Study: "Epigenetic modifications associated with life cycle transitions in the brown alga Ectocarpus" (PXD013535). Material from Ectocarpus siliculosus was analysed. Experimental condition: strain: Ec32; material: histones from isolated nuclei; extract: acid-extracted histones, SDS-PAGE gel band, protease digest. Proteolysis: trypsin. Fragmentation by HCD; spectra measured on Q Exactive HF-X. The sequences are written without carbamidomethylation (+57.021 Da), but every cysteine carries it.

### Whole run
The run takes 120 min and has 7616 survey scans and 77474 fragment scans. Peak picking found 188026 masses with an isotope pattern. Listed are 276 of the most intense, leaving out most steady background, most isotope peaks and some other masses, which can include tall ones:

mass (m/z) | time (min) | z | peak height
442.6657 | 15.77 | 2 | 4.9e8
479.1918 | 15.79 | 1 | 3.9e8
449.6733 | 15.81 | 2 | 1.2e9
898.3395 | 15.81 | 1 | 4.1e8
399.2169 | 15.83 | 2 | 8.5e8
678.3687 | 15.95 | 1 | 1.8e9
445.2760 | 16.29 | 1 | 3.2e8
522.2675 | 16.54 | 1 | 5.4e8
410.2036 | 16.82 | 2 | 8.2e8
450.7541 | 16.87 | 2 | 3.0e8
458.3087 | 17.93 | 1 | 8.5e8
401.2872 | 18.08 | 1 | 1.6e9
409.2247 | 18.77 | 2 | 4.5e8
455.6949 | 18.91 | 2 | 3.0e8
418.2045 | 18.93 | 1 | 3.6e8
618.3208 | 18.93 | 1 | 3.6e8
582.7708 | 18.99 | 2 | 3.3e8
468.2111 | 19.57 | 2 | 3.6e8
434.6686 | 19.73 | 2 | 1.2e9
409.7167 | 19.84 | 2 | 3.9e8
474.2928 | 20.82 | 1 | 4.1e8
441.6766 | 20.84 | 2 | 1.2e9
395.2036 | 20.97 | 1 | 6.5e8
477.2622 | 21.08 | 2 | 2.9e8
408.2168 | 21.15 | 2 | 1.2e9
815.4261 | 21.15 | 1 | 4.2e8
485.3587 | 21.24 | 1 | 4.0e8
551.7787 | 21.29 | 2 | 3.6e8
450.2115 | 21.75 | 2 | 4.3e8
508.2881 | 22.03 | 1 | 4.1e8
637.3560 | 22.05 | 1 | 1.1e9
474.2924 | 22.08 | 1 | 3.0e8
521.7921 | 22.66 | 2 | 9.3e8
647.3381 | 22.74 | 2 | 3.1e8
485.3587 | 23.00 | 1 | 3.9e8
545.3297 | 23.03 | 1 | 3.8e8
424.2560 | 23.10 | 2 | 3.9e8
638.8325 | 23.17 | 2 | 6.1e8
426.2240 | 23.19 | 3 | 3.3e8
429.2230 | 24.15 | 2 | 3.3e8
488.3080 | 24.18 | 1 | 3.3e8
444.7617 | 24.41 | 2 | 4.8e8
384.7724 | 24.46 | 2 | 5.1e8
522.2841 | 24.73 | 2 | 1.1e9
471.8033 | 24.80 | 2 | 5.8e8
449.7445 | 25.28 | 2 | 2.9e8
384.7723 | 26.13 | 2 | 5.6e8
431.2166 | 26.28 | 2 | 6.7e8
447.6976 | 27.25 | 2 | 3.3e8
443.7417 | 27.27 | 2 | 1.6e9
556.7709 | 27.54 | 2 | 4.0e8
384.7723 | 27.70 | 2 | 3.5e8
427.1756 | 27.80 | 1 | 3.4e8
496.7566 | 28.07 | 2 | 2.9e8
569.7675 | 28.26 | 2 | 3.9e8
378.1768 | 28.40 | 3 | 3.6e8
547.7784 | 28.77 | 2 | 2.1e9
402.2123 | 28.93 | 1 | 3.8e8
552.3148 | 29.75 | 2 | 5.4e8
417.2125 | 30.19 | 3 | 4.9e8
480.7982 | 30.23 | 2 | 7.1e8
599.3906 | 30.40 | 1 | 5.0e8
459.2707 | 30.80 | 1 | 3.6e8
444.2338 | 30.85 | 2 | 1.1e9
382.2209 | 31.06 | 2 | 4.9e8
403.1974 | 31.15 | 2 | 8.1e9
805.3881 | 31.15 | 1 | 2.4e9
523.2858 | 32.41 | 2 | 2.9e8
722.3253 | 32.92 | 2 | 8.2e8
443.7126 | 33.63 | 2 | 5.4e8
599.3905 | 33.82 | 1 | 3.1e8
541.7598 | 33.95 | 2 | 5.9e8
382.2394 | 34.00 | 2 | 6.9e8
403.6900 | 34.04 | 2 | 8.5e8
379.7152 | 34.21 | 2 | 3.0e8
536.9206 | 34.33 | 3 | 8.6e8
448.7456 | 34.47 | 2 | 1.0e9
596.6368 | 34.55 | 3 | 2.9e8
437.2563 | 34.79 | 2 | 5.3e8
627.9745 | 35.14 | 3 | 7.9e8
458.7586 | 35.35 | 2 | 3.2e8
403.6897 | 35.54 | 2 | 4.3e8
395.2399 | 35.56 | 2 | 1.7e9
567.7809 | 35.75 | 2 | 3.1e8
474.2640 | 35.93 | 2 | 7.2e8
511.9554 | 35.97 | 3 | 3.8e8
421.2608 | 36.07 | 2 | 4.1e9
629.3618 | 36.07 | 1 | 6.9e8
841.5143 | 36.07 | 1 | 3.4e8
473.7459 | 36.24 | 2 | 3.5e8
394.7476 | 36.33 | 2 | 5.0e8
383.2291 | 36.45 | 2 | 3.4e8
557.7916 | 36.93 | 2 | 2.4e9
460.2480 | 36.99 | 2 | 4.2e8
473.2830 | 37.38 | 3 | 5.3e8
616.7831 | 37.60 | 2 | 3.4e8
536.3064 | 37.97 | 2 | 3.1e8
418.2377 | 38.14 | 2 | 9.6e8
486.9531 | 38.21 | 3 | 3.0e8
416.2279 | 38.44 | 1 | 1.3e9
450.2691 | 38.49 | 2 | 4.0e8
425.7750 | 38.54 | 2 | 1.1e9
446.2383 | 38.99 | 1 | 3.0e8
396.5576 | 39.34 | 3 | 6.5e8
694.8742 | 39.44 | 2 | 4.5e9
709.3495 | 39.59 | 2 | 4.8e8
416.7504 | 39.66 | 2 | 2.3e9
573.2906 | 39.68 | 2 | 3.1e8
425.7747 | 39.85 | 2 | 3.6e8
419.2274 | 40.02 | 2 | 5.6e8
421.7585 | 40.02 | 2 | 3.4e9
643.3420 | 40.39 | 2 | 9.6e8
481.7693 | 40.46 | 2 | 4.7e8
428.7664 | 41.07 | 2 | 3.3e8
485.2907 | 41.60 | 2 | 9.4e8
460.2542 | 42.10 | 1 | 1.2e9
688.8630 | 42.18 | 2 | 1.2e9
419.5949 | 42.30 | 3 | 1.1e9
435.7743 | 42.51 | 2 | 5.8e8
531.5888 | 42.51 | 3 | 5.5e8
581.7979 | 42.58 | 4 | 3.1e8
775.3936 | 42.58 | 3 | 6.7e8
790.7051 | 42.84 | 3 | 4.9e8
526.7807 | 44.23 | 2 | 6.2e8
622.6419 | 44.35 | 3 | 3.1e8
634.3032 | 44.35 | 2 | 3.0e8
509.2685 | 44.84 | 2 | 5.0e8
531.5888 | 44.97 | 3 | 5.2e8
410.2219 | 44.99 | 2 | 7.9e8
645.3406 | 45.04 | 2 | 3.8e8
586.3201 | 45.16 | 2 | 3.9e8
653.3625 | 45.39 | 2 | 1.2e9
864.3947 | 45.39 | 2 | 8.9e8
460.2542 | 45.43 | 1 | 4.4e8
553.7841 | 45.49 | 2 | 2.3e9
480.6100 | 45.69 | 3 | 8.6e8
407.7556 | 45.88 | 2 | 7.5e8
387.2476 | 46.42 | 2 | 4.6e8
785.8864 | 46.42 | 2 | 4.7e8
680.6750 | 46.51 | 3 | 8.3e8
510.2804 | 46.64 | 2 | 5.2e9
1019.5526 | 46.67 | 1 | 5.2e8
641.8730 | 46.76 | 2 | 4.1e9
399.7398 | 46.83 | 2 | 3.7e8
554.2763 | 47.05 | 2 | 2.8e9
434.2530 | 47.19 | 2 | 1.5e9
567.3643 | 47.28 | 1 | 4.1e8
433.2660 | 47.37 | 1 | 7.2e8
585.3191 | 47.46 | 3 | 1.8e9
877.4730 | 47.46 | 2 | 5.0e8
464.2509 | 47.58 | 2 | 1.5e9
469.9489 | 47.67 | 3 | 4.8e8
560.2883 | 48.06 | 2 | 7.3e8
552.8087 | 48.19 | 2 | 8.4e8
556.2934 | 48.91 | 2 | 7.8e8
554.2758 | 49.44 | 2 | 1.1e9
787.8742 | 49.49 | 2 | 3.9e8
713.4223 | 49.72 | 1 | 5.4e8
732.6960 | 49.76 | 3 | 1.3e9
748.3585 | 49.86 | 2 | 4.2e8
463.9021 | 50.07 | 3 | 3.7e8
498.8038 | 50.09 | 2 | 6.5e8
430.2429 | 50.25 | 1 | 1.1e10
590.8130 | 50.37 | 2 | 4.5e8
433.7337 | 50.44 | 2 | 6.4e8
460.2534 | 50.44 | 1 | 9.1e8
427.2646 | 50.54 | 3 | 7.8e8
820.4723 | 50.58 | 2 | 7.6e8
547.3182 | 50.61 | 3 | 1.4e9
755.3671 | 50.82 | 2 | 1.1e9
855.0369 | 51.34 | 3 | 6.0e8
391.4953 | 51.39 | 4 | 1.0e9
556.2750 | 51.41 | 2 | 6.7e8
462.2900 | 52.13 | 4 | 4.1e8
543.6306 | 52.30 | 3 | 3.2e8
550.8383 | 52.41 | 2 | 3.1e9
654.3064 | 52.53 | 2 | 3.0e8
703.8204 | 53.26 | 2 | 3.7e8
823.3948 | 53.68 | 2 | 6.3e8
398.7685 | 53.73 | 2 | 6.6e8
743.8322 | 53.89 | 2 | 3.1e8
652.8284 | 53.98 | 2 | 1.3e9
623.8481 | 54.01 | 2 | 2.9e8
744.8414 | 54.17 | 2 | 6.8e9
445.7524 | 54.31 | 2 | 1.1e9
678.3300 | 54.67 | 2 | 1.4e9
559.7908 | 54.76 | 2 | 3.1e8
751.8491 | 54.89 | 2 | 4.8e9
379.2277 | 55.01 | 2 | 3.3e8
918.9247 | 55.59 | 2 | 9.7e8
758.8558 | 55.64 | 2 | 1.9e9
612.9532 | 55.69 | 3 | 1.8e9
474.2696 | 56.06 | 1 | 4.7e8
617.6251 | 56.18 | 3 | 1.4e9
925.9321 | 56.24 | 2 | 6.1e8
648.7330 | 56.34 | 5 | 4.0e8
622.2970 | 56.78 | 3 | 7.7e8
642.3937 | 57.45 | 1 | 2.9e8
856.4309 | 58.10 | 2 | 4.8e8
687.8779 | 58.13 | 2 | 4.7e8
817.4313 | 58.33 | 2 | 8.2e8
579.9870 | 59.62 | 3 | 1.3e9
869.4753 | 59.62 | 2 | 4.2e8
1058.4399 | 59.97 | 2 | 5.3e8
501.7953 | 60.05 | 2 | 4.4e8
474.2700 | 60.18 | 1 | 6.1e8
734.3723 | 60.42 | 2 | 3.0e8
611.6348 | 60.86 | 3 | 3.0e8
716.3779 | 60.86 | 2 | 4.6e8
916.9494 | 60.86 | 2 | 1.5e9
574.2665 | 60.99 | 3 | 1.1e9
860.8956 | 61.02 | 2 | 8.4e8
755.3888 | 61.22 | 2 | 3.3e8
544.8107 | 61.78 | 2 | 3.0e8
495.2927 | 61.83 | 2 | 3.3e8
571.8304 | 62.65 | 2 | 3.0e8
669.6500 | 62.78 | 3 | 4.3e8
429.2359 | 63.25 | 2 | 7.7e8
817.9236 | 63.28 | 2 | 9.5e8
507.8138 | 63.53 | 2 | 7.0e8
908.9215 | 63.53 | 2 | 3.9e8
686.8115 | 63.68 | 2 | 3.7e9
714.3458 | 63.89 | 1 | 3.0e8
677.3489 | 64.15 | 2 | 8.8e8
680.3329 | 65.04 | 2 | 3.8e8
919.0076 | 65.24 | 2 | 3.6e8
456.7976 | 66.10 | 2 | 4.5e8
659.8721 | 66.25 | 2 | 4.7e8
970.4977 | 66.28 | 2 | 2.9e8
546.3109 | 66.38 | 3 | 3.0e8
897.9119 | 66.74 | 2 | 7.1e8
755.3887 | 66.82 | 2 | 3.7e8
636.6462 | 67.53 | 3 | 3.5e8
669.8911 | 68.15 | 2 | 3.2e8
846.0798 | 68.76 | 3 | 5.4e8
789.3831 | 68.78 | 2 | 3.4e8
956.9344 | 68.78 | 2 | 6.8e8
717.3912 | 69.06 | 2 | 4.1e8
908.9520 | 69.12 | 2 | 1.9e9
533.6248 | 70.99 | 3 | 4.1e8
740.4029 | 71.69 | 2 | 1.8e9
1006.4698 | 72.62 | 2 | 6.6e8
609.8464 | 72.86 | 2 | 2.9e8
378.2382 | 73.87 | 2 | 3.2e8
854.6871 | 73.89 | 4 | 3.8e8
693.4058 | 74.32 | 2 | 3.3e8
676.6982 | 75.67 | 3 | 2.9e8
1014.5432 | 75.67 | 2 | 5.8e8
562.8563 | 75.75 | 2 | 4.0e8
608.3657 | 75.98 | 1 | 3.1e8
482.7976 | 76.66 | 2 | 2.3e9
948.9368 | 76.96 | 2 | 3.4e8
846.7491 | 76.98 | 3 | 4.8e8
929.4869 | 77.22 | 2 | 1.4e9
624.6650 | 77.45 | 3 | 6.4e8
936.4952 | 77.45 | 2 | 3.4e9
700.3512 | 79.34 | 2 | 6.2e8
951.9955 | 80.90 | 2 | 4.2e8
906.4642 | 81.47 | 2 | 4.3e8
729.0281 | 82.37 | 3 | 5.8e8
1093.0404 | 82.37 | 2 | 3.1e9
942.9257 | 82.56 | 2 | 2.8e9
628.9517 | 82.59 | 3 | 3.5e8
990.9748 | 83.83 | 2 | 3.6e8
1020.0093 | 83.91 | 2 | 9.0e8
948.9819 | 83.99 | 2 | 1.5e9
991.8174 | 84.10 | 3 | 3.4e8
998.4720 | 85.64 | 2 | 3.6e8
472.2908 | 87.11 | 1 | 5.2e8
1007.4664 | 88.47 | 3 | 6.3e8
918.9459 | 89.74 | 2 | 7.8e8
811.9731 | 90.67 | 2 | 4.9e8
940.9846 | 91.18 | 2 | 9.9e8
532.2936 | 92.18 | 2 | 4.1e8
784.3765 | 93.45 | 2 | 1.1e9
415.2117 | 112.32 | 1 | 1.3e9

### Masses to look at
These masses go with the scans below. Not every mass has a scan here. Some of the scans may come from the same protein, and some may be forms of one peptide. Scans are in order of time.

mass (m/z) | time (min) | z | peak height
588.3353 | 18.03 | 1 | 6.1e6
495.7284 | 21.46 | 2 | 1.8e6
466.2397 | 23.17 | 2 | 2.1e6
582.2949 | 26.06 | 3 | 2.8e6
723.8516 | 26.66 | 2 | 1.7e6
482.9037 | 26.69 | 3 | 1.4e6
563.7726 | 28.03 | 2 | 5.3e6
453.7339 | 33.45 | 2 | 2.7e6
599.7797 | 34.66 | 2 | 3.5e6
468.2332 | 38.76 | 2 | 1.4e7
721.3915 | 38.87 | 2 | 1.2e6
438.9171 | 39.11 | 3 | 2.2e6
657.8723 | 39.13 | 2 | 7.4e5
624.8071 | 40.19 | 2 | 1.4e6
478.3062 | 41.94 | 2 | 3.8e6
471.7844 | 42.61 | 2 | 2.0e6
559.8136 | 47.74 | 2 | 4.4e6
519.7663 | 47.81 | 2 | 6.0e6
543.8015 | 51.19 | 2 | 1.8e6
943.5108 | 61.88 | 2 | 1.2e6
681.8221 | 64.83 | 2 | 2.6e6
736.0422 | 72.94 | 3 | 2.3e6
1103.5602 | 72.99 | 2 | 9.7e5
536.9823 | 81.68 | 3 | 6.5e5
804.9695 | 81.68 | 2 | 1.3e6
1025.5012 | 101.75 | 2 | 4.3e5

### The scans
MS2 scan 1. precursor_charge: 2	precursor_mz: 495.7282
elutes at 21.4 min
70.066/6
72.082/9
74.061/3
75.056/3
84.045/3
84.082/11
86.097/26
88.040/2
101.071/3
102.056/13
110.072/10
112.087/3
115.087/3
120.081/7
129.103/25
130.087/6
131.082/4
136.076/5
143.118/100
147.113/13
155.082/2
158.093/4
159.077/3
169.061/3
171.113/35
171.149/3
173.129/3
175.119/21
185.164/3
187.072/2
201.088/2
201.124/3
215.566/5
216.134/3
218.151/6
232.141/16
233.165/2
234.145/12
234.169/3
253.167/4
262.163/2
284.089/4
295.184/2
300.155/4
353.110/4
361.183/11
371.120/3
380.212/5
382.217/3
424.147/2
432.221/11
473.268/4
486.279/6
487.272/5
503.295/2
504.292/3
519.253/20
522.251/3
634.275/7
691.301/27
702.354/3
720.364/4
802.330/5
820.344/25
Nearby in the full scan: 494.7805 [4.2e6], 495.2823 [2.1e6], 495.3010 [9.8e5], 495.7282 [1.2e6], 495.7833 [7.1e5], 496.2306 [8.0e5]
Best candidate: GIEGDSAEGR - high, 99%
Fragment assignments: imm E-H2O (84.045), imm L/I (86.097), imm D (88.040), imm E (102.056), imm R-NH3 (112.087), SA-CO internal (131.082), a2 (143.118), y1-NH3 (158.093), SA internal (159.077), EG-H2O internal (169.061), b2 (171.113), y1 (175.119), EG internal (187.072), AE internal (201.088), y2 (232.141), b3 (300.155), y3 (361.183), y4 (432.221), y5 (519.253), y6 (634.275), y7 (691.301), y8-H2O (802.330), y8 (820.344)

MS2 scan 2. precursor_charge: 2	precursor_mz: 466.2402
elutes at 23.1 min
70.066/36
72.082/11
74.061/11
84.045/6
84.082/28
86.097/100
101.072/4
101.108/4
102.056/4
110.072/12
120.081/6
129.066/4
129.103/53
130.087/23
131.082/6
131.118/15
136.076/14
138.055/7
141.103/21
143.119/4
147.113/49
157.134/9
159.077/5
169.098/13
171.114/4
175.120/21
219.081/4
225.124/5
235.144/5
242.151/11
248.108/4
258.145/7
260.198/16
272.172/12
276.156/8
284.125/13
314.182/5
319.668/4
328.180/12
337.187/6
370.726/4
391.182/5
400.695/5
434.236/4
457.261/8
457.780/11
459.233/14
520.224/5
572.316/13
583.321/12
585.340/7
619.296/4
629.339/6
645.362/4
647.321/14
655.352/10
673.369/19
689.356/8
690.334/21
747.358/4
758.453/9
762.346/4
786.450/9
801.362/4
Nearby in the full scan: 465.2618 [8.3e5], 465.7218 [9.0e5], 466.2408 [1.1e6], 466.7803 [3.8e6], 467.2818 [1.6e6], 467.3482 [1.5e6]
Best candidate: IQAVEDEK - high, 99%
Fragment assignments: imm V (72.082), imm E-H2O (84.045), imm K-NH3 (84.082), imm L/I (86.097), imm Q (101.072), imm K (101.108), imm E (102.056), y1-H2O (129.103), y1-NH3 (130.087), y1 (147.113), b2-NH3 (225.124), b2 (242.151), y2-H2O (258.145), y2 (276.156), y3 (391.182), y7-H2O++ (400.695), y4 (520.224), y5 (619.296), y6 (690.334), y7-NH3 (801.362)
Probably mixed in: RSTNLTLK, charge 2, m/z 466.78; its peaks: y2 (260.198), b4 (459.233), b5 (572.316), b6 (673.369), b7 (786.450)

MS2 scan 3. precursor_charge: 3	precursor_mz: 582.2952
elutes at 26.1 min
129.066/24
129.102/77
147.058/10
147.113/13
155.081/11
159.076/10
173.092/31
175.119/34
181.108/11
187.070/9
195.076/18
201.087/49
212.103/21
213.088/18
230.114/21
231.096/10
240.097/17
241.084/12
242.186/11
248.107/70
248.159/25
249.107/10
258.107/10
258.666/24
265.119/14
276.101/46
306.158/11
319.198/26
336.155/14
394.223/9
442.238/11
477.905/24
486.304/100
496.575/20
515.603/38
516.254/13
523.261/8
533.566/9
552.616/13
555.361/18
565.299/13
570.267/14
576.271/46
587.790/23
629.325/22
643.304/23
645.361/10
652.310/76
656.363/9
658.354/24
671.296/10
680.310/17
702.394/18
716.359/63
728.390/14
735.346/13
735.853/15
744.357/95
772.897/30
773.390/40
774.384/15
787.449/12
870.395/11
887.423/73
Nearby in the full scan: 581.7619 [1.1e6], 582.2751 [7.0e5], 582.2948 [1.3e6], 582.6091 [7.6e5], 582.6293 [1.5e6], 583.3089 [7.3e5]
Best candidate: AELKEEEEAAEAK(+14.02)QR - medium, 75% or AELKEEEEAAE(+14.02)AKQR - very low, 10%
Fragment assignments under the best match: a2 (173.092), y1 (175.119), b2 (201.087), y4++ (258.666), y7++ (394.223), y12+++ (477.905), y13+++ (515.603), y9++ (523.261), y10++ (587.790), y11-H2O++ (643.304), y5 (645.361), y11++ (652.310), y12++ (716.359), y13++ (772.897), y7 (787.449)

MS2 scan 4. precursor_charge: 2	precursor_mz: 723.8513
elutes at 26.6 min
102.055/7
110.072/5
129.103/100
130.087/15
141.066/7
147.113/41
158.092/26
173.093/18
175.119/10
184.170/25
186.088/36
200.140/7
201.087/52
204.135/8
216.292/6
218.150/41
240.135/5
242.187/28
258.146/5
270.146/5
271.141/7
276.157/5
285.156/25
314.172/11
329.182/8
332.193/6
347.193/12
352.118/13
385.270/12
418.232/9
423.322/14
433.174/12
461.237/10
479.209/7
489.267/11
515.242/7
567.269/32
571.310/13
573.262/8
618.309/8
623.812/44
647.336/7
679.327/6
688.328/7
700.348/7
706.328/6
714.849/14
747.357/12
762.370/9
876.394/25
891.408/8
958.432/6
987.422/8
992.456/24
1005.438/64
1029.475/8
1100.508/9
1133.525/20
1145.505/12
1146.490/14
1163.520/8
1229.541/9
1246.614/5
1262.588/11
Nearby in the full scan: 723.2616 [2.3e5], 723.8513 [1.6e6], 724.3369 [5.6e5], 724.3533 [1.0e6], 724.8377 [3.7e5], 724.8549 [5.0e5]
Best candidate: AELKEEEEAAEAK - high, 99%
Fragment assignments: imm E (102.055), y1-H2O (129.103), y1-NH3 (130.087), y1 (147.113), a2 (173.093), y2-H2O (200.140), b2 (201.087), y2 (218.150), KE-H2O internal (240.135), LK internal (242.187), KE internal (258.146), b3 (314.172), y3-H2O (329.182), y3 (347.193), y4 (418.232), y5 (489.267), b9++ (515.242), y10++ (567.269), b5 (571.310), y6 (618.309), y11++ (623.812), y12-H2O++ (679.327), y12++ (688.328), b6 (700.348), precursor-H2O++ (714.849), y7 (747.357), y8 (876.394), b8 (958.432), y9-H2O (987.422), y9 (1005.438), b9 (1029.475), b10 (1100.508), y10 (1133.525), y11 (1246.614)

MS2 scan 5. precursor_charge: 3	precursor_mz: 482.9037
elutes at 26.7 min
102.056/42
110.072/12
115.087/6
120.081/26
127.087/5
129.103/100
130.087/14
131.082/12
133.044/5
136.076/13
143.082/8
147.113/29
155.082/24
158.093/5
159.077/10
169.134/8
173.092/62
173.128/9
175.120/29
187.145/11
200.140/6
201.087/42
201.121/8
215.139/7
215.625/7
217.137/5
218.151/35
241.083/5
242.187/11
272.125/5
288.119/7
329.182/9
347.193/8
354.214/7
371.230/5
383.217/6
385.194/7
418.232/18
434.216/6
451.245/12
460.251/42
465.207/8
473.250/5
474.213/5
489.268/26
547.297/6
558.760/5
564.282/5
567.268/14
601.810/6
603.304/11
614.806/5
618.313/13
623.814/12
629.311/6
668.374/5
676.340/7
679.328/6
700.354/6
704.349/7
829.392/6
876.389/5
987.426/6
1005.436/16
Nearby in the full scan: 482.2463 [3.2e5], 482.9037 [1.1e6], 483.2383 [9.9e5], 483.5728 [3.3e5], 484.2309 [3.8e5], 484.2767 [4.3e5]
Same neutral mass as scan 4, in a different charge state and at about the same time. Recurring here: that scan's y3, y4, y5, y6, y8, y9, y10++ and y11++.
Best candidate: AELKEEEEAAEAK - high, 99%
Fragment assignments: imm E (102.056), y1-H2O (129.103), y1-NH3 (130.087), y1 (147.113), a2 (173.092), y2-H2O (200.140), b2 (201.087), y2-NH3 (201.121), y2 (218.151), EAA internal (272.125), y3-H2O (329.182), y3 (347.193), ELK internal (371.230), y4 (418.232), y5 (489.268), y10-NH3++ (558.760), y10++ (567.268), y11-H2O++ (614.806), y6 (618.313), y11++ (623.814), y12-H2O++ (679.328), b6 (700.354), b7 (829.392), y8 (876.389), y9-H2O (987.426), y9 (1005.436)

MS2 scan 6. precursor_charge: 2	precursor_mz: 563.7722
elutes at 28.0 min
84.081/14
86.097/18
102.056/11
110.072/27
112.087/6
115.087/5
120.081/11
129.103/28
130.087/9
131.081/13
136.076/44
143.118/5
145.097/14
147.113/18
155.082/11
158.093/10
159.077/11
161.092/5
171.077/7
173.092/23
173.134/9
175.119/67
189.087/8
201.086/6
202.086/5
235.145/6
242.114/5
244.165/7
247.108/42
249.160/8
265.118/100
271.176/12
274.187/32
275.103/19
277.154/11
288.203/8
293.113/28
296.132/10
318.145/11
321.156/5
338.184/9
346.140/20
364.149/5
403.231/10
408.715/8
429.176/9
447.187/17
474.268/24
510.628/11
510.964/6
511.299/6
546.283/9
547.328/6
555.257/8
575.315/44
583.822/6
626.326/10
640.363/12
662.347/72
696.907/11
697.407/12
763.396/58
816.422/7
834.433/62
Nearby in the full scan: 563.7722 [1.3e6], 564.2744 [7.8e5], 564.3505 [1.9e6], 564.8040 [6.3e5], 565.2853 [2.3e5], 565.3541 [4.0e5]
Best candidate: EYATSTAEVR - high, 99%
Fragment assignments: a1 (102.056), imm R-NH3 (112.087), imm Y (136.076), AT-CO internal (145.097), AT-H2O internal (155.082), y1-NH3 (158.093), TS-CO internal (161.092), TS-H2O internal (171.077), AT internal (173.092), y1 (175.119), TS internal (189.087), AE internal (201.086), a2 (265.118), y2 (274.187), b2-H2O (275.103), b2 (293.113), b3-H2O (346.140), b3 (364.149), y3 (403.231), y8-H2O++ (408.715), b4-H2O (447.187), y4 (474.268), precursor-NH3++ (555.257), y5 (575.315), y6 (662.347), y7 (763.396), y8-H2O (816.422), y8 (834.433)

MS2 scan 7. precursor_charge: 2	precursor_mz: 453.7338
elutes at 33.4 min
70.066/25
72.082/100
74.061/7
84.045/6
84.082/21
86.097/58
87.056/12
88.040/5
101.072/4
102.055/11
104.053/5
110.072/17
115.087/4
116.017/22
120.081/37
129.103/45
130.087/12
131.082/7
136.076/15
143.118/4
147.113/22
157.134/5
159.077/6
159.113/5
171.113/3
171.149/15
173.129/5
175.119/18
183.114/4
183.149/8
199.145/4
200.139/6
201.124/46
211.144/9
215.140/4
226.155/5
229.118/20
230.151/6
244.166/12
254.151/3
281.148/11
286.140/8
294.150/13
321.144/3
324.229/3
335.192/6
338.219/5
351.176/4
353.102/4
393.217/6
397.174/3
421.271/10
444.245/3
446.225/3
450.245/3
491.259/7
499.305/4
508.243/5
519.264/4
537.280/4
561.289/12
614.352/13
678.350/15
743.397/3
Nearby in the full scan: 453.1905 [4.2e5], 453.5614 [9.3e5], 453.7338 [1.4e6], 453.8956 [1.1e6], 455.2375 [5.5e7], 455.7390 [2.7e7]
Best candidate: VEGLDVM(+15.99)K - high, 99%
Fragment assignments: imm V (72.082), imm E-H2O (84.045), imm K-NH3 (84.082), imm L/I (86.097), imm D (88.040), imm E (102.055), imm M (104.053), y1-H2O (129.103), y1-NH3 (130.087), GL-CO internal (143.118), y1 (147.113), GL internal (171.113), a2 (201.124), b2 (229.118), y2-CH4SO (230.151), b3 (286.140), y2 (294.150), y3 (393.217), y4-CH4SO (444.245), y4 (508.243), y6-CH4SO (614.352), y6 (678.350), y7-CH4SO (743.397)
Probably mixed in: GVHGVSFNPESTK, charge 3, m/z 453.56; its peaks: y3 (335.192), b4 (351.176), b5 (450.245), b6 (537.280), y5 (561.289)

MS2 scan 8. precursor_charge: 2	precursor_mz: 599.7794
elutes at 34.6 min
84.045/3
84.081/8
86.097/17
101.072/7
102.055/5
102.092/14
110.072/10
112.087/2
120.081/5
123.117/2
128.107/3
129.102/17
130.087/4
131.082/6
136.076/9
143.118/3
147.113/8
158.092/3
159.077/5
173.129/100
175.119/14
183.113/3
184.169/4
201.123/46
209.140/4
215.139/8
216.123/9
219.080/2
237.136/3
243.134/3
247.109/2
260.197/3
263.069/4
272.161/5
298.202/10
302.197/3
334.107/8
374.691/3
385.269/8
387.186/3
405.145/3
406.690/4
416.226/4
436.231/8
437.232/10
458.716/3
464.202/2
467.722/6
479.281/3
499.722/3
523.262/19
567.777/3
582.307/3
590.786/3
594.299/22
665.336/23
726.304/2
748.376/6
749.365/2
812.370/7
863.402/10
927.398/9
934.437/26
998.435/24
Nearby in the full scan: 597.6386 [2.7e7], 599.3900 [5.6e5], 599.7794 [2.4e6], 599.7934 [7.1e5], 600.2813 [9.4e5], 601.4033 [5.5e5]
Best candidate: TVADM(+15.99)AASGGFR - high, 99%
Fragment assignments: imm R-NH3 (112.087), imm F (120.081), AS-CO internal (131.082), y1-NH3 (158.092), AS internal (159.077), a2 (173.129), y1 (175.119), b2-H2O (183.113), b2 (201.123), M(+15.99)A internal (219.080), DM(+15.99) internal (263.069), b3 (272.161), ADM(+15.99) internal (334.107), y8-CH4SO++ (374.691), b4 (387.186), ADM(+15.99)A internal (405.145), y8++ (406.690), y4 (436.231), y9++ (464.202), y10-CH4SO++ (467.722), y10++ (499.722), y5 (523.262), precursor-CH4SO++ (567.777), y6 (594.299), y7 (665.336), y8-CH4SO (748.376), y8 (812.370), y9-CH4SO (863.402), y9 (927.398), y10-CH4SO (934.437), y10 (998.435)

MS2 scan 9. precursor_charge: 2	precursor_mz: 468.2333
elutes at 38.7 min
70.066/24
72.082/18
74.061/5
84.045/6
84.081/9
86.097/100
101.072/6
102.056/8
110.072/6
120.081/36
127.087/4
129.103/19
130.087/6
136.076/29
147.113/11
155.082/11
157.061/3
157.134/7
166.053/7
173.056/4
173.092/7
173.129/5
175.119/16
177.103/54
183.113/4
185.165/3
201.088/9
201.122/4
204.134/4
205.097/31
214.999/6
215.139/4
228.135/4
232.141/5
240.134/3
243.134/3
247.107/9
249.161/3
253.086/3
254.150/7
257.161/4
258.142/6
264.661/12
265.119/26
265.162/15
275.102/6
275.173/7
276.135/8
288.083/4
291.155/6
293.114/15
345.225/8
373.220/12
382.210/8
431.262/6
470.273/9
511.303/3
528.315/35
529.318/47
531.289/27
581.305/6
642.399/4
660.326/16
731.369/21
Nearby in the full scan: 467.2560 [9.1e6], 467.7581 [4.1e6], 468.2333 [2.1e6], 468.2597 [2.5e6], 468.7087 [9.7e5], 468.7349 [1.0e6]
Best candidate: GFAEGELGR - high, 99%
Fragment assignments: imm E-H2O (84.045), imm L/I (86.097), imm E (102.056), imm F (120.081), y1 (175.119), a2 (177.103), b2 (205.097), y2 (232.141), b3 (276.135), y3 (345.225), y5 (531.289), y6 (660.326), y7 (731.369)

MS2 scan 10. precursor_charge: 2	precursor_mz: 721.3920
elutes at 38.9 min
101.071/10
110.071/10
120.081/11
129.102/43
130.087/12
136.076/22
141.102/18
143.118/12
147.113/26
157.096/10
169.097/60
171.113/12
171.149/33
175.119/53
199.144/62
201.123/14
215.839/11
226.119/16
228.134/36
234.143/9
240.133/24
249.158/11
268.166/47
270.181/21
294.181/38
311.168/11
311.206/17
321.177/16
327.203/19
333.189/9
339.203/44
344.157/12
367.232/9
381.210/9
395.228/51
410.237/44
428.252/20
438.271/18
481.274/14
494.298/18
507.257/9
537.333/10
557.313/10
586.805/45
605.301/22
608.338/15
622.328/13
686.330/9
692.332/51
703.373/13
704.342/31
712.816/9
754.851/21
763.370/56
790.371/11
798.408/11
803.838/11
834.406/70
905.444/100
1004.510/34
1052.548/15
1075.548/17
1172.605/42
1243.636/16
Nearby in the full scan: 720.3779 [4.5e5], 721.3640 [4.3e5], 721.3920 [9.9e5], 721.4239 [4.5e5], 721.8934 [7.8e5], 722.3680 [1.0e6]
Best candidate: VVAPAVAAASSSANAR - high, 99%
Fragment assignments: AP-CO internal (141.102), VA-CO internal (143.118), AP internal (169.097), VA internal (171.113), a2 (171.149), y1 (175.119), b2 (199.144), APA internal (240.133), VAP internal (268.166), b3 (270.181), VAPA internal (339.203), SANA internal (344.157), b4 (367.232), PAVAA internal (410.237), b5 (438.271), PAVAAA internal (481.274), y13++ (586.805), y6 (605.301), y14++ (622.328), y7 (692.332), y8 (763.370), y9 (834.406), y10 (905.444), y11 (1004.510), y12 (1075.548), y13 (1172.605), y14 (1243.636)

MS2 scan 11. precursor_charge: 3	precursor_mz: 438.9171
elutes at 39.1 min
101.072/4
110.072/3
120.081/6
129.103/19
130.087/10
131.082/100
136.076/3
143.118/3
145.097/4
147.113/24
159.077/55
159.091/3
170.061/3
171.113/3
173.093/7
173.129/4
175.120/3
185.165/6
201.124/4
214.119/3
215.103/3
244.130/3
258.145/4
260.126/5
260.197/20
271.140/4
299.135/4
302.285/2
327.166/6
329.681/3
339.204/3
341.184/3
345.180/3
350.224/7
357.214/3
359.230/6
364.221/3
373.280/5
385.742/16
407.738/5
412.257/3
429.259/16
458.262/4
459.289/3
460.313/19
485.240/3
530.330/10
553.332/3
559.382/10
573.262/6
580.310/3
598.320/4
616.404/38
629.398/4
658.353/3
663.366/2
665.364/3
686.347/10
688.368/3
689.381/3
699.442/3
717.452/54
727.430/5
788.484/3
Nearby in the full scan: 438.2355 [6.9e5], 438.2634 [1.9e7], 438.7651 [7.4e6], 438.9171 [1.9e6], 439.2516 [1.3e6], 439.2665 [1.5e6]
Best candidate: TDREALVAAQLK - fairly high, 90%
Fragment assignments: imm Q (101.072), y1-H2O (129.103), y1-NH3 (130.087), y1 (147.113), y2 (260.197), y4 (459.289), y5 (530.330), b5 (573.262), y6 (629.398), a6 (658.353), b6 (686.347)

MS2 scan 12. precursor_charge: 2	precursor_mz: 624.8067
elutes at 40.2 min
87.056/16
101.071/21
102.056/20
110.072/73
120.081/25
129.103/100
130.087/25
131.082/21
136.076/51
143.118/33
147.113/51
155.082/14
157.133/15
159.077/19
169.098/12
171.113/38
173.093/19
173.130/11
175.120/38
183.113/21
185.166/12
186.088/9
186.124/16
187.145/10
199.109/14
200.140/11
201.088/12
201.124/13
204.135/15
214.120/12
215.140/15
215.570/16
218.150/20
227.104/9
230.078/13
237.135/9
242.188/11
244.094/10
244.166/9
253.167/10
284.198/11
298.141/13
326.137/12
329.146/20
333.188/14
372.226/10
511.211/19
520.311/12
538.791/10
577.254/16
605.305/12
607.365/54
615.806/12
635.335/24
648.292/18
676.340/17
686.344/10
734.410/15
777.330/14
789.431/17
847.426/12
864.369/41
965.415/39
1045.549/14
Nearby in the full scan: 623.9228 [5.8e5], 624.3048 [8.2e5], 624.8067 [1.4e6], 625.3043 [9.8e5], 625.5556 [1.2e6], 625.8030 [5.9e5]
Best candidate: GLLTSEAEDSAR - high, 99%
Fragment assignments: imm E (102.056), a2 (143.118), b2 (171.113), y1 (175.120), b3 (284.198), y3 (333.188), y5 (577.254), precursor-H2O++ (615.806), y6 (648.292), y7 (777.330), y8 (864.369), y9 (965.415)

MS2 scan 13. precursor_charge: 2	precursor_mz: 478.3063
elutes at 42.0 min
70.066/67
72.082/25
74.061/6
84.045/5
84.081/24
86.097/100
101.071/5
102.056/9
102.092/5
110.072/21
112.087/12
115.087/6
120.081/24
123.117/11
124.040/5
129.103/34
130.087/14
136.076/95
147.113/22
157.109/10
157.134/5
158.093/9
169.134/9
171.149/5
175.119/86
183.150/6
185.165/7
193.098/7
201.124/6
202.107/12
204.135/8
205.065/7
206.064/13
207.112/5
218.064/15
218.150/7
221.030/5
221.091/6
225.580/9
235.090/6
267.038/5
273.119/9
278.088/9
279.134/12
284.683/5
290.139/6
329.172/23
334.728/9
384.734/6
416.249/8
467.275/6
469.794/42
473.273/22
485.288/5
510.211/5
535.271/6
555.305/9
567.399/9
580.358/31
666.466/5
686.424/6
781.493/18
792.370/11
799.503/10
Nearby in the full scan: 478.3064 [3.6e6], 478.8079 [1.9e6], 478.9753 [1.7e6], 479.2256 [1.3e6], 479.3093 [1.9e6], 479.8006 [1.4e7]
Best candidate: RLALLVDR - medium, 80%
Fragment assignments: imm V (72.082), imm L/I (86.097), imm R-NH3 (112.087), y1-H2O (157.109), y1-NH3 (158.093), y1 (175.119), y2-NH3 (273.119), precursor-NH3++ (469.794), b5 (567.399), b6 (666.466), y6 (686.424), b7 (781.493), y7 (799.503)

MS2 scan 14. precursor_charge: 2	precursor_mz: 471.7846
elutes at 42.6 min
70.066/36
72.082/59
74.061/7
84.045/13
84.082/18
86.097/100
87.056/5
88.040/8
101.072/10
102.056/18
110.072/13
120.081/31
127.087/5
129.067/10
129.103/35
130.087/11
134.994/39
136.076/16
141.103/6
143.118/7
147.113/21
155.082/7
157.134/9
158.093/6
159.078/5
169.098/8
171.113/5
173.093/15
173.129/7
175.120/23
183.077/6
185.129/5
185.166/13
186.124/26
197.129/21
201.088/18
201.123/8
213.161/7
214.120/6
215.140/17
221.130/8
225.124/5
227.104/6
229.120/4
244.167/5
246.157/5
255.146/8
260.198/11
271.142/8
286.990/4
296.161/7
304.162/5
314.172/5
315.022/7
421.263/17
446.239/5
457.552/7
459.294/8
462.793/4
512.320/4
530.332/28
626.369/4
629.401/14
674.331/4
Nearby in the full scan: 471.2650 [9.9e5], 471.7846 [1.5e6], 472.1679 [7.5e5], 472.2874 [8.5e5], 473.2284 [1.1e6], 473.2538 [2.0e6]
Against scan 11, this peptide measures about 372.17 Da lighter. Shared peaks include scan 11's y1, y2, y4, y5 and y6. Moved by the same mass: that scan's b5 to 201.088 (b2 here), b6 to 314.172 (b3 here).
Best candidate: EALVAAQLK - high, 99%
Fragment assignments: imm V (72.082), imm E-H2O (84.045), imm K-NH3 (84.082), imm L/I (86.097), imm Q (101.072), a1 (102.056), y1-H2O (129.103), y1-NH3 (130.087), y1 (147.113), a2 (173.093), b2-H2O (183.077), b2 (201.088), y2 (260.198), AAQ internal (271.142), b3-H2O (296.161), b3 (314.172), y4 (459.294), y5 (530.332), y6 (629.401)

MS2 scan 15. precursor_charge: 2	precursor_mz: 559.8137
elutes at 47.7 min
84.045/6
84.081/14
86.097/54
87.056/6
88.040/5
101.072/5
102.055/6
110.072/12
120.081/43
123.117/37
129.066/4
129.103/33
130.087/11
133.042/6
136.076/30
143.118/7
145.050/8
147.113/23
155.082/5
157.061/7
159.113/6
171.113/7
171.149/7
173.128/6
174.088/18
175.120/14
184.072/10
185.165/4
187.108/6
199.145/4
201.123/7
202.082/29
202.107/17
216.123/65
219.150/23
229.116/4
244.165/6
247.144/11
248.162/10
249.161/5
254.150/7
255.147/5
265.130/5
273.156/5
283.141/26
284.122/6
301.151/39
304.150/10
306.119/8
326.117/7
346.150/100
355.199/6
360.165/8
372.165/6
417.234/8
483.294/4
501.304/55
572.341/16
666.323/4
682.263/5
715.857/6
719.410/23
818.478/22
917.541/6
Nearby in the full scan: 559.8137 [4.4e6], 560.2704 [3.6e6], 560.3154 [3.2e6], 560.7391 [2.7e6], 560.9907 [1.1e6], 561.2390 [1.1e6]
Best candidate: NSVVFAPGVTK - high, 99%
Fragment assignments: imm K-NH3 (84.081), a1 (87.056), imm F (120.081), y1-H2O (129.103), y1-NH3 (130.087), y1 (147.113), a2 (174.088), b2-H2O (184.072), b2 (202.082), y2 (248.162), PGV internal (254.150), a3 (273.156), b3-H2O (283.141), b3-NH3 (284.122), b3 (301.151), PGVT internal (355.199), y5-H2O (483.294), y5 (501.304), y6 (572.341), y7 (719.410), y8 (818.478), y9 (917.541)

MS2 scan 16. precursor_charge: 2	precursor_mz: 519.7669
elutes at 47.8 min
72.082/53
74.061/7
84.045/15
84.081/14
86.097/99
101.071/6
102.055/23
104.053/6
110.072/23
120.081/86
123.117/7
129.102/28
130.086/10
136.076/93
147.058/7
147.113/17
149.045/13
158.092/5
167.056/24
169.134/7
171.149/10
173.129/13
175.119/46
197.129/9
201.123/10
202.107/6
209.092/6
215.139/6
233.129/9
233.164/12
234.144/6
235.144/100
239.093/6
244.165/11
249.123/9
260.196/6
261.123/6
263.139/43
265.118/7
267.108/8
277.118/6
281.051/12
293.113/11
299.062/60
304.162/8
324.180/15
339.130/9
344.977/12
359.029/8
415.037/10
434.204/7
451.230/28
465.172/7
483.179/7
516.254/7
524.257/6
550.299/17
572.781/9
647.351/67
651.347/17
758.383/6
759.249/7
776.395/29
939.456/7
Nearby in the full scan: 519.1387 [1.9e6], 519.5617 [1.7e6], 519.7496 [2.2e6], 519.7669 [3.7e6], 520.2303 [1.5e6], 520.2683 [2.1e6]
Best candidate: VYEPVFER - high, 99%
Fragment assignments: imm V (72.082), imm E-H2O (84.045), imm E (102.055), imm F (120.081), imm Y (136.076), y1-NH3 (158.092), PV-CO internal (169.134), y1 (175.119), PV internal (197.129), a2 (235.144), FE-CO internal (249.123), b2 (263.139), YE-CO internal (265.118), FE internal (277.118), YE internal (293.113), y2 (304.162), y5++ (324.180), y3-NH3 (434.204), y3 (451.230), y4 (550.299), y5 (647.351), y6-H2O (758.383), y6 (776.395), y7 (939.456)

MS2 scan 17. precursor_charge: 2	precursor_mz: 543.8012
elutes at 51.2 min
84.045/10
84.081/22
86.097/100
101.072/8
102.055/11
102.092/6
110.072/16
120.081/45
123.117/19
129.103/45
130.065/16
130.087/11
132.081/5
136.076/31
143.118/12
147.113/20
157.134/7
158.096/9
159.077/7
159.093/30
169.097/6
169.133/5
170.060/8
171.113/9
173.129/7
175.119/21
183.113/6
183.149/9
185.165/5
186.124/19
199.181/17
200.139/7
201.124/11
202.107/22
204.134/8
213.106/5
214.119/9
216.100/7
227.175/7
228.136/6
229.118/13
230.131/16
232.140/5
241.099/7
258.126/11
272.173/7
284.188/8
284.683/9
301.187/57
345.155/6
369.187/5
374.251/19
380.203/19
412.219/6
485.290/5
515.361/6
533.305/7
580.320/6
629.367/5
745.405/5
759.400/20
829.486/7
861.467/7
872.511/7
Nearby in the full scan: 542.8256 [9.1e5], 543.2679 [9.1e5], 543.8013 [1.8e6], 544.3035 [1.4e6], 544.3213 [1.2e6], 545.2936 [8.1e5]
Best candidate: WASISAAVPGK - high, 99%
Fragment assignments: imm K-NH3 (84.081), imm L/I (86.097), y1-H2O (129.103), y1-NH3 (130.087), y1 (147.113), imm W (159.093), y2-H2O (186.124), y2 (204.134), a2 (230.131), b2 (258.126), y3 (301.187), b3 (345.155), y7 (629.367), y9 (829.486)

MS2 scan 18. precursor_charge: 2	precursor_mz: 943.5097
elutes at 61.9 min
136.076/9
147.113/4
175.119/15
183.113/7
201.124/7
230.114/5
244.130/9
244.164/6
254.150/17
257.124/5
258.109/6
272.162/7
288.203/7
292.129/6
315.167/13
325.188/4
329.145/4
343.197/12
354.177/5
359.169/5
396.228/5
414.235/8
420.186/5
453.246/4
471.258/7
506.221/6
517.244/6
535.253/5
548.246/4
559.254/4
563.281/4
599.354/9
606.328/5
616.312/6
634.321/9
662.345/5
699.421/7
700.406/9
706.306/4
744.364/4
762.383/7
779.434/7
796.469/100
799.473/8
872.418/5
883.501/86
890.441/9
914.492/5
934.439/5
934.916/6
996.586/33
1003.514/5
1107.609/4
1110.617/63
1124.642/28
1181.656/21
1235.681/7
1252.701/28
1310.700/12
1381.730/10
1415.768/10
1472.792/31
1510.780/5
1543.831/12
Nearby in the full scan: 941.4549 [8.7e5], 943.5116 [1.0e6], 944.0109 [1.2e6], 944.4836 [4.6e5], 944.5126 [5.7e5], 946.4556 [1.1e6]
Best candidate: VTAAAGYQQISPPTNVLR - high, 99%
Fragment assignments: imm Y (136.076), y1 (175.119), b2-H2O (183.113), b2 (201.124), TAA internal (244.130), a3 (244.164), b3-H2O (254.150), QQ internal (257.124), b3 (272.162), y2 (288.203), YQ internal (292.129), TNV internal (315.167), b4-H2O (325.188), b4 (343.197), b5-H2O (396.228), b5 (414.235), YQQ internal (420.186), b6-H2O (453.246), b6 (471.258), a7 (606.328), b7-H2O (616.312), b7 (634.321), y6 (699.421), b8-H2O (744.364), b8 (762.383), y7-NH3 (779.434), y7 (796.469), b9-H2O (872.418), y8 (883.501), b9 (890.441), y9 (996.586), b10 (1003.514), y10-NH3 (1107.609), y10 (1124.642), y11-NH3 (1235.681), y11 (1252.701), y12 (1415.768), y13 (1472.792), y14 (1543.831)

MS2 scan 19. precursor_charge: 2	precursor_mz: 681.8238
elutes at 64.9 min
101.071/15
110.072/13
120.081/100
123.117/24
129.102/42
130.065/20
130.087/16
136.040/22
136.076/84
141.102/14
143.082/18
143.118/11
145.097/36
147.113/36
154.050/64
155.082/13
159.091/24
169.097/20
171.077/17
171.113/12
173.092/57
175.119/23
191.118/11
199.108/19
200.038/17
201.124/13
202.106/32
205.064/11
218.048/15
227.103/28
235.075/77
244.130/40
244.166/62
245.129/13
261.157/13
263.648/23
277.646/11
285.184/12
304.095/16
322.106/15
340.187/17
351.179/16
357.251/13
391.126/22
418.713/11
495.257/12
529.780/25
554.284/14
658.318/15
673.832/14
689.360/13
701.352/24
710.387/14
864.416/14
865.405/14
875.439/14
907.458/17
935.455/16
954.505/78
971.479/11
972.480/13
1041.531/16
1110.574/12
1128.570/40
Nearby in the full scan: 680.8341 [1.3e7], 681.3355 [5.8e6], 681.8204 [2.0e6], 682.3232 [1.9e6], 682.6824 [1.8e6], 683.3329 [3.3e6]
Best candidate: SM(+15.99)SSPFTSFSLR - fairly high, 90%
Fragment assignments: imm F (120.081), b2-CH4SO (171.077), y1 (175.119), b2 (235.075), b3-H2O (304.095), b3 (322.106), b4-H2O (391.126), y6 (710.387), y8 (954.505), y9 (1041.531), y10 (1128.570)
Probably mixed in: RHPYFYAPELLYYANK, charge 3, m/z 682.35; its peaks: y1 (147.113), y2 (261.157), y4 (495.257), b4 (554.284), y5 (658.318), b5 (701.352), b6 (864.416), b7 (935.455)

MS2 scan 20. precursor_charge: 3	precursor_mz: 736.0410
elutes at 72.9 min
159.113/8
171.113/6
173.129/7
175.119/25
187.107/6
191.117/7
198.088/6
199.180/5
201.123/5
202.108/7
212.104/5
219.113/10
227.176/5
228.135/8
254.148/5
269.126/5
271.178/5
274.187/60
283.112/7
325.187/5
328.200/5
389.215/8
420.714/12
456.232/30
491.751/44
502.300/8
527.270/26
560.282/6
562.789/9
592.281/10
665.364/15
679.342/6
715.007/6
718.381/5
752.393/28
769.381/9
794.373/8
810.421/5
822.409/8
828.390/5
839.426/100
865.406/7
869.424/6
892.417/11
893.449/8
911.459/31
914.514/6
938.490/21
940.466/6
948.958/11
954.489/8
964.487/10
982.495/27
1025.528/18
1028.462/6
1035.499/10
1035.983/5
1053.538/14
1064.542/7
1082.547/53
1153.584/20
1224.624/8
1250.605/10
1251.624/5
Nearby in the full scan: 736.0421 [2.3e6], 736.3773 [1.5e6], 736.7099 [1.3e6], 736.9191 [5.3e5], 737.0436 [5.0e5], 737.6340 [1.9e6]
Best candidate: LGGAGPSTGAAAAAAGSVSSYLDVR - high, 99%
Fragment assignments: SV-CO internal (159.113), b2 (171.113), y1 (175.119), SV internal (187.107), b3 (228.135), y2 (274.187), y3 (389.215), y4 (502.300), y5 (665.364), y23+++ (679.342), y6 (752.393), b10 (769.381), b11-H2O (822.409), y7 (839.426), b12-H2O (893.449), b12 (911.459), y8 (938.490), b13-H2O (964.487), b13 (982.495), y9 (1025.528), b14 (1053.538), y10-H2O (1064.542), y10 (1082.547), y11 (1153.584), y12 (1224.624), b17-H2O (1250.605)

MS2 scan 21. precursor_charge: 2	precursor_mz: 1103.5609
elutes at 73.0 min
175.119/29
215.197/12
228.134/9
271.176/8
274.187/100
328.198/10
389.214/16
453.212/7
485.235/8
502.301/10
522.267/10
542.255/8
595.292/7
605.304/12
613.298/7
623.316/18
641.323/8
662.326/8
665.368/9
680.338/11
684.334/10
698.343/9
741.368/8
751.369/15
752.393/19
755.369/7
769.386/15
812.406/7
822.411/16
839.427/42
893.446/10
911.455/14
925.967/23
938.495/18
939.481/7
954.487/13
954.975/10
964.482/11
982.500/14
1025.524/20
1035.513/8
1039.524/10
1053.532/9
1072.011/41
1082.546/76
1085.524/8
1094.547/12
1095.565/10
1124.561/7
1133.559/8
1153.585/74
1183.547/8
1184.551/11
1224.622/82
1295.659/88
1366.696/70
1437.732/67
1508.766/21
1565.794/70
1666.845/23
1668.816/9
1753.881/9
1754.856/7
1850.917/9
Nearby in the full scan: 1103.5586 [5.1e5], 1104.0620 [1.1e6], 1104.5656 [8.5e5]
Same neutral mass as scan 20, in a different charge state and at about the same time. Recurring here: that scan's y5, y6, y7, y8, y9, y10, y11 and y12.
Best candidate: LGGAGPSTGAAAAAAGSVSSYLDVR - high, 99%
Fragment assignments: y1 (175.119), b3 (228.134), y2 (274.187), y3 (389.214), PSTGAA internal (485.235), y4 (502.301), b7-H2O (522.267), b8-H2O (623.316), b8 (641.323), y5 (665.368), b9-H2O (680.338), b9 (698.343), b10-H2O (751.369), y6 (752.393), b10 (769.386), b11-H2O (822.411), y7 (839.427), b12-H2O (893.446), b12 (911.455), y20++ (925.967), y8 (938.495), y21++ (954.487), b13-H2O (964.482), b13 (982.500), y9 (1025.524), b14-H2O (1035.513), b14 (1053.532), y10 (1082.546), precursor-H2O++ (1094.547), b15 (1124.561), y11 (1153.585), y12 (1224.622), y13 (1295.659), y14 (1366.696), y15 (1437.732), y16 (1508.766), y17 (1565.794), y18 (1666.845), y19 (1753.881), y20 (1850.917)

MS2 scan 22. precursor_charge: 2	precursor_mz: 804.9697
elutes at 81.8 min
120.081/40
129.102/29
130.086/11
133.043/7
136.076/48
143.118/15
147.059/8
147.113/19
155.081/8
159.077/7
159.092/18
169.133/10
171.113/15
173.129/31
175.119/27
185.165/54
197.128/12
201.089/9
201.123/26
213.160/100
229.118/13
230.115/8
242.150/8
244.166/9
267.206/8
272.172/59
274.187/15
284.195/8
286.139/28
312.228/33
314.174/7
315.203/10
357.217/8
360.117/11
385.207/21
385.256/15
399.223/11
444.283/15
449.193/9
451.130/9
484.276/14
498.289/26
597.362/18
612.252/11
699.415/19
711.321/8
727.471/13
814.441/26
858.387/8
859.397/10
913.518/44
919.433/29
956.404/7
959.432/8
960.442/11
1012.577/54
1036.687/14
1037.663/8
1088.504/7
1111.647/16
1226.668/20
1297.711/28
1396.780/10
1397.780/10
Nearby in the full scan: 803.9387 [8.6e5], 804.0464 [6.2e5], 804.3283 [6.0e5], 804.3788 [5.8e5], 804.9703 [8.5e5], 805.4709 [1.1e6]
Best candidate: VLVADVVVDNSIIPR - high, 99%
Fragment assignments: VA-CO internal (143.118), VA internal (171.113), SI-CO internal (173.129), y1 (175.119), a2 (185.165), SI internal (201.123), b2 (213.160), y2 (272.172), LVA internal (284.195), VAD internal (286.139), b3 (312.228), DVV internal (314.174), VADV internal (385.207), y3 (385.256), LVAD internal (399.223), b5 (498.289), b6 (597.362), y6 (699.415), y7 (814.441), y8 (913.518), y9 (1012.577), y10 (1111.647), y11 (1226.668), y12 (1297.711), y13 (1396.780), y13 iso1 (1397.780)

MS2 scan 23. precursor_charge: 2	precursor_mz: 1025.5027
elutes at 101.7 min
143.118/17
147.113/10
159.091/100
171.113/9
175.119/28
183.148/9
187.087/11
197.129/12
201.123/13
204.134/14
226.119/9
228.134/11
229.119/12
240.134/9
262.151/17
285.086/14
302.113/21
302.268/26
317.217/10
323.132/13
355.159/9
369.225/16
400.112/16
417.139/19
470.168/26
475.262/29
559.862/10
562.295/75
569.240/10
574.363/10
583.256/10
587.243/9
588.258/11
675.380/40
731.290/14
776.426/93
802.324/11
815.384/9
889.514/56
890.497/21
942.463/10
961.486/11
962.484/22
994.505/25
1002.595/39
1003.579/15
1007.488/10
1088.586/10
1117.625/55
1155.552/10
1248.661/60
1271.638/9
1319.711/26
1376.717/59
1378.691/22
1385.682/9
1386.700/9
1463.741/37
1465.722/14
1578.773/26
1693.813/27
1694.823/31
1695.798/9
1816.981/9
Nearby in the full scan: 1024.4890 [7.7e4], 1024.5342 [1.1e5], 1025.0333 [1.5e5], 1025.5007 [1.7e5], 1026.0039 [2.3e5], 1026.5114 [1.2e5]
Best candidate: GLWDDSGAMDLLTLSGGVSR - high, 99%
Fragment assignments: a2 (143.118), imm W (159.091), b2 (171.113), y1 (175.119), LS internal (201.123), DL internal (229.119), y2 (262.151), WD internal (302.113), WDD internal (417.139), y5 (475.262), y6 (562.295), b5-H2O (569.240), b5 (587.243), y7 (675.380), b7 (731.290), y8 (776.426), b8 (802.324), y9 (889.514), y10 (1002.595), y11 (1117.625), y12 (1248.661), y13 (1319.711), y14 (1376.717), y15 (1463.741), y16 (1578.773), y17 (1693.813), y17 iso1 (1694.823)

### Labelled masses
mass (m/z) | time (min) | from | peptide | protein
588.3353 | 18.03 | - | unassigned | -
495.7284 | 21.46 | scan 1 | GIEGDSAEGR | Uncharacterized protein (D8LKK3)
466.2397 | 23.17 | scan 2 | IQAVEDEK | Hsp40
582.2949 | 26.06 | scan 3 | AELKEEEEAAEAK(+14.02)QR (site uncertain) | Hsp40
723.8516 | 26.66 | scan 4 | AELKEEEEAAEAK | Hsp40
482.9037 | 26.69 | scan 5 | AELKEEEEAAEAK | Hsp40
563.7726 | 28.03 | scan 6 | EYATSTAEVR | Uncharacterized protein (D8LKK3)
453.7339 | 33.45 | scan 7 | VEGLDVM(+15.99)K | Hsp40
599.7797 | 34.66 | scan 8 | TVADM(+15.99)AASGGFR | Uncharacterized protein (D8LKK3)
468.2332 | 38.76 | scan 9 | GFAEGELGR | Uncharacterized protein (D8LKK3)
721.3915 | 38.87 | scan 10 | VVAPAVAAASSSANAR | Hsp40
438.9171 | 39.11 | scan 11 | TDREALVAAQLK | Hsp40
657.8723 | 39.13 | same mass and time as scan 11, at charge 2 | TDREALVAAQLK | Hsp40
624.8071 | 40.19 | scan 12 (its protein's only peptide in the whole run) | GLLTSEAEDSAR | UDP-galactose translocator, putative (D7FJG8) (rests on one peptide)
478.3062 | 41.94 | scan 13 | RLALLVDR (uncertain) | Hsp40, if the peptide is right
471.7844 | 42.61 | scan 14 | EALVAAQLK | Hsp40
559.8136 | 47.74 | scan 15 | NSVVFAPGVTK | Uncharacterized protein (D8LKK3)
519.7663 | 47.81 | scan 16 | VYEPVFER | Hsp40
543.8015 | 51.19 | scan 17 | WASISAAVPGK | Hsp40
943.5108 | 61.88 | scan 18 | VTAAAGYQQISPPTNVLR | Uncharacterized protein (D8LKK3)
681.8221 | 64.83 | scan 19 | SM(+15.99)SSPFTSFSLR | Uncharacterized protein (D8LKK3)
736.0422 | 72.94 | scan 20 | LGGAGPSTGAAAAAAGSVSSYLDVR | Uncharacterized protein (D8LKK3)
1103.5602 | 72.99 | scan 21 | LGGAGPSTGAAAAAAGSVSSYLDVR | Uncharacterized protein (D8LKK3)
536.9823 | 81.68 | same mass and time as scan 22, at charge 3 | VLVADVVVDNSIIPR | Uncharacterized protein (D8LKK3)
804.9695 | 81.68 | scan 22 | VLVADVVVDNSIIPR | Uncharacterized protein (D8LKK3)
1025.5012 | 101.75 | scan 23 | GLWDDSGAMDLLTLSGGVSR | Uncharacterized protein (D8LKK3)

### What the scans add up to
- Scans 1, 6, 8, 9, 15, 18, 19, 20, 21, 22 and 23: 10 peptides of Uncharacterized protein (Esi_0030_0133, D8LKK3). These scans cover residues 38-52, 206-216, 248-259, 385-402, 444-463, 474-498, 546-554, 557-566, 597-606 and 676-687 of its 760 residues.
- Scans 2, 3, 4, 5, 7, 10, 11, 14, 16 and 17: 9 peptides of Heat shock protein 40 (Hsp40, D7FN52). These scans cover residues 181-188, 310-317, 409-416, 424-450, 524-539 and 580-590 of its 633 residues. Scan 13 may belong here too.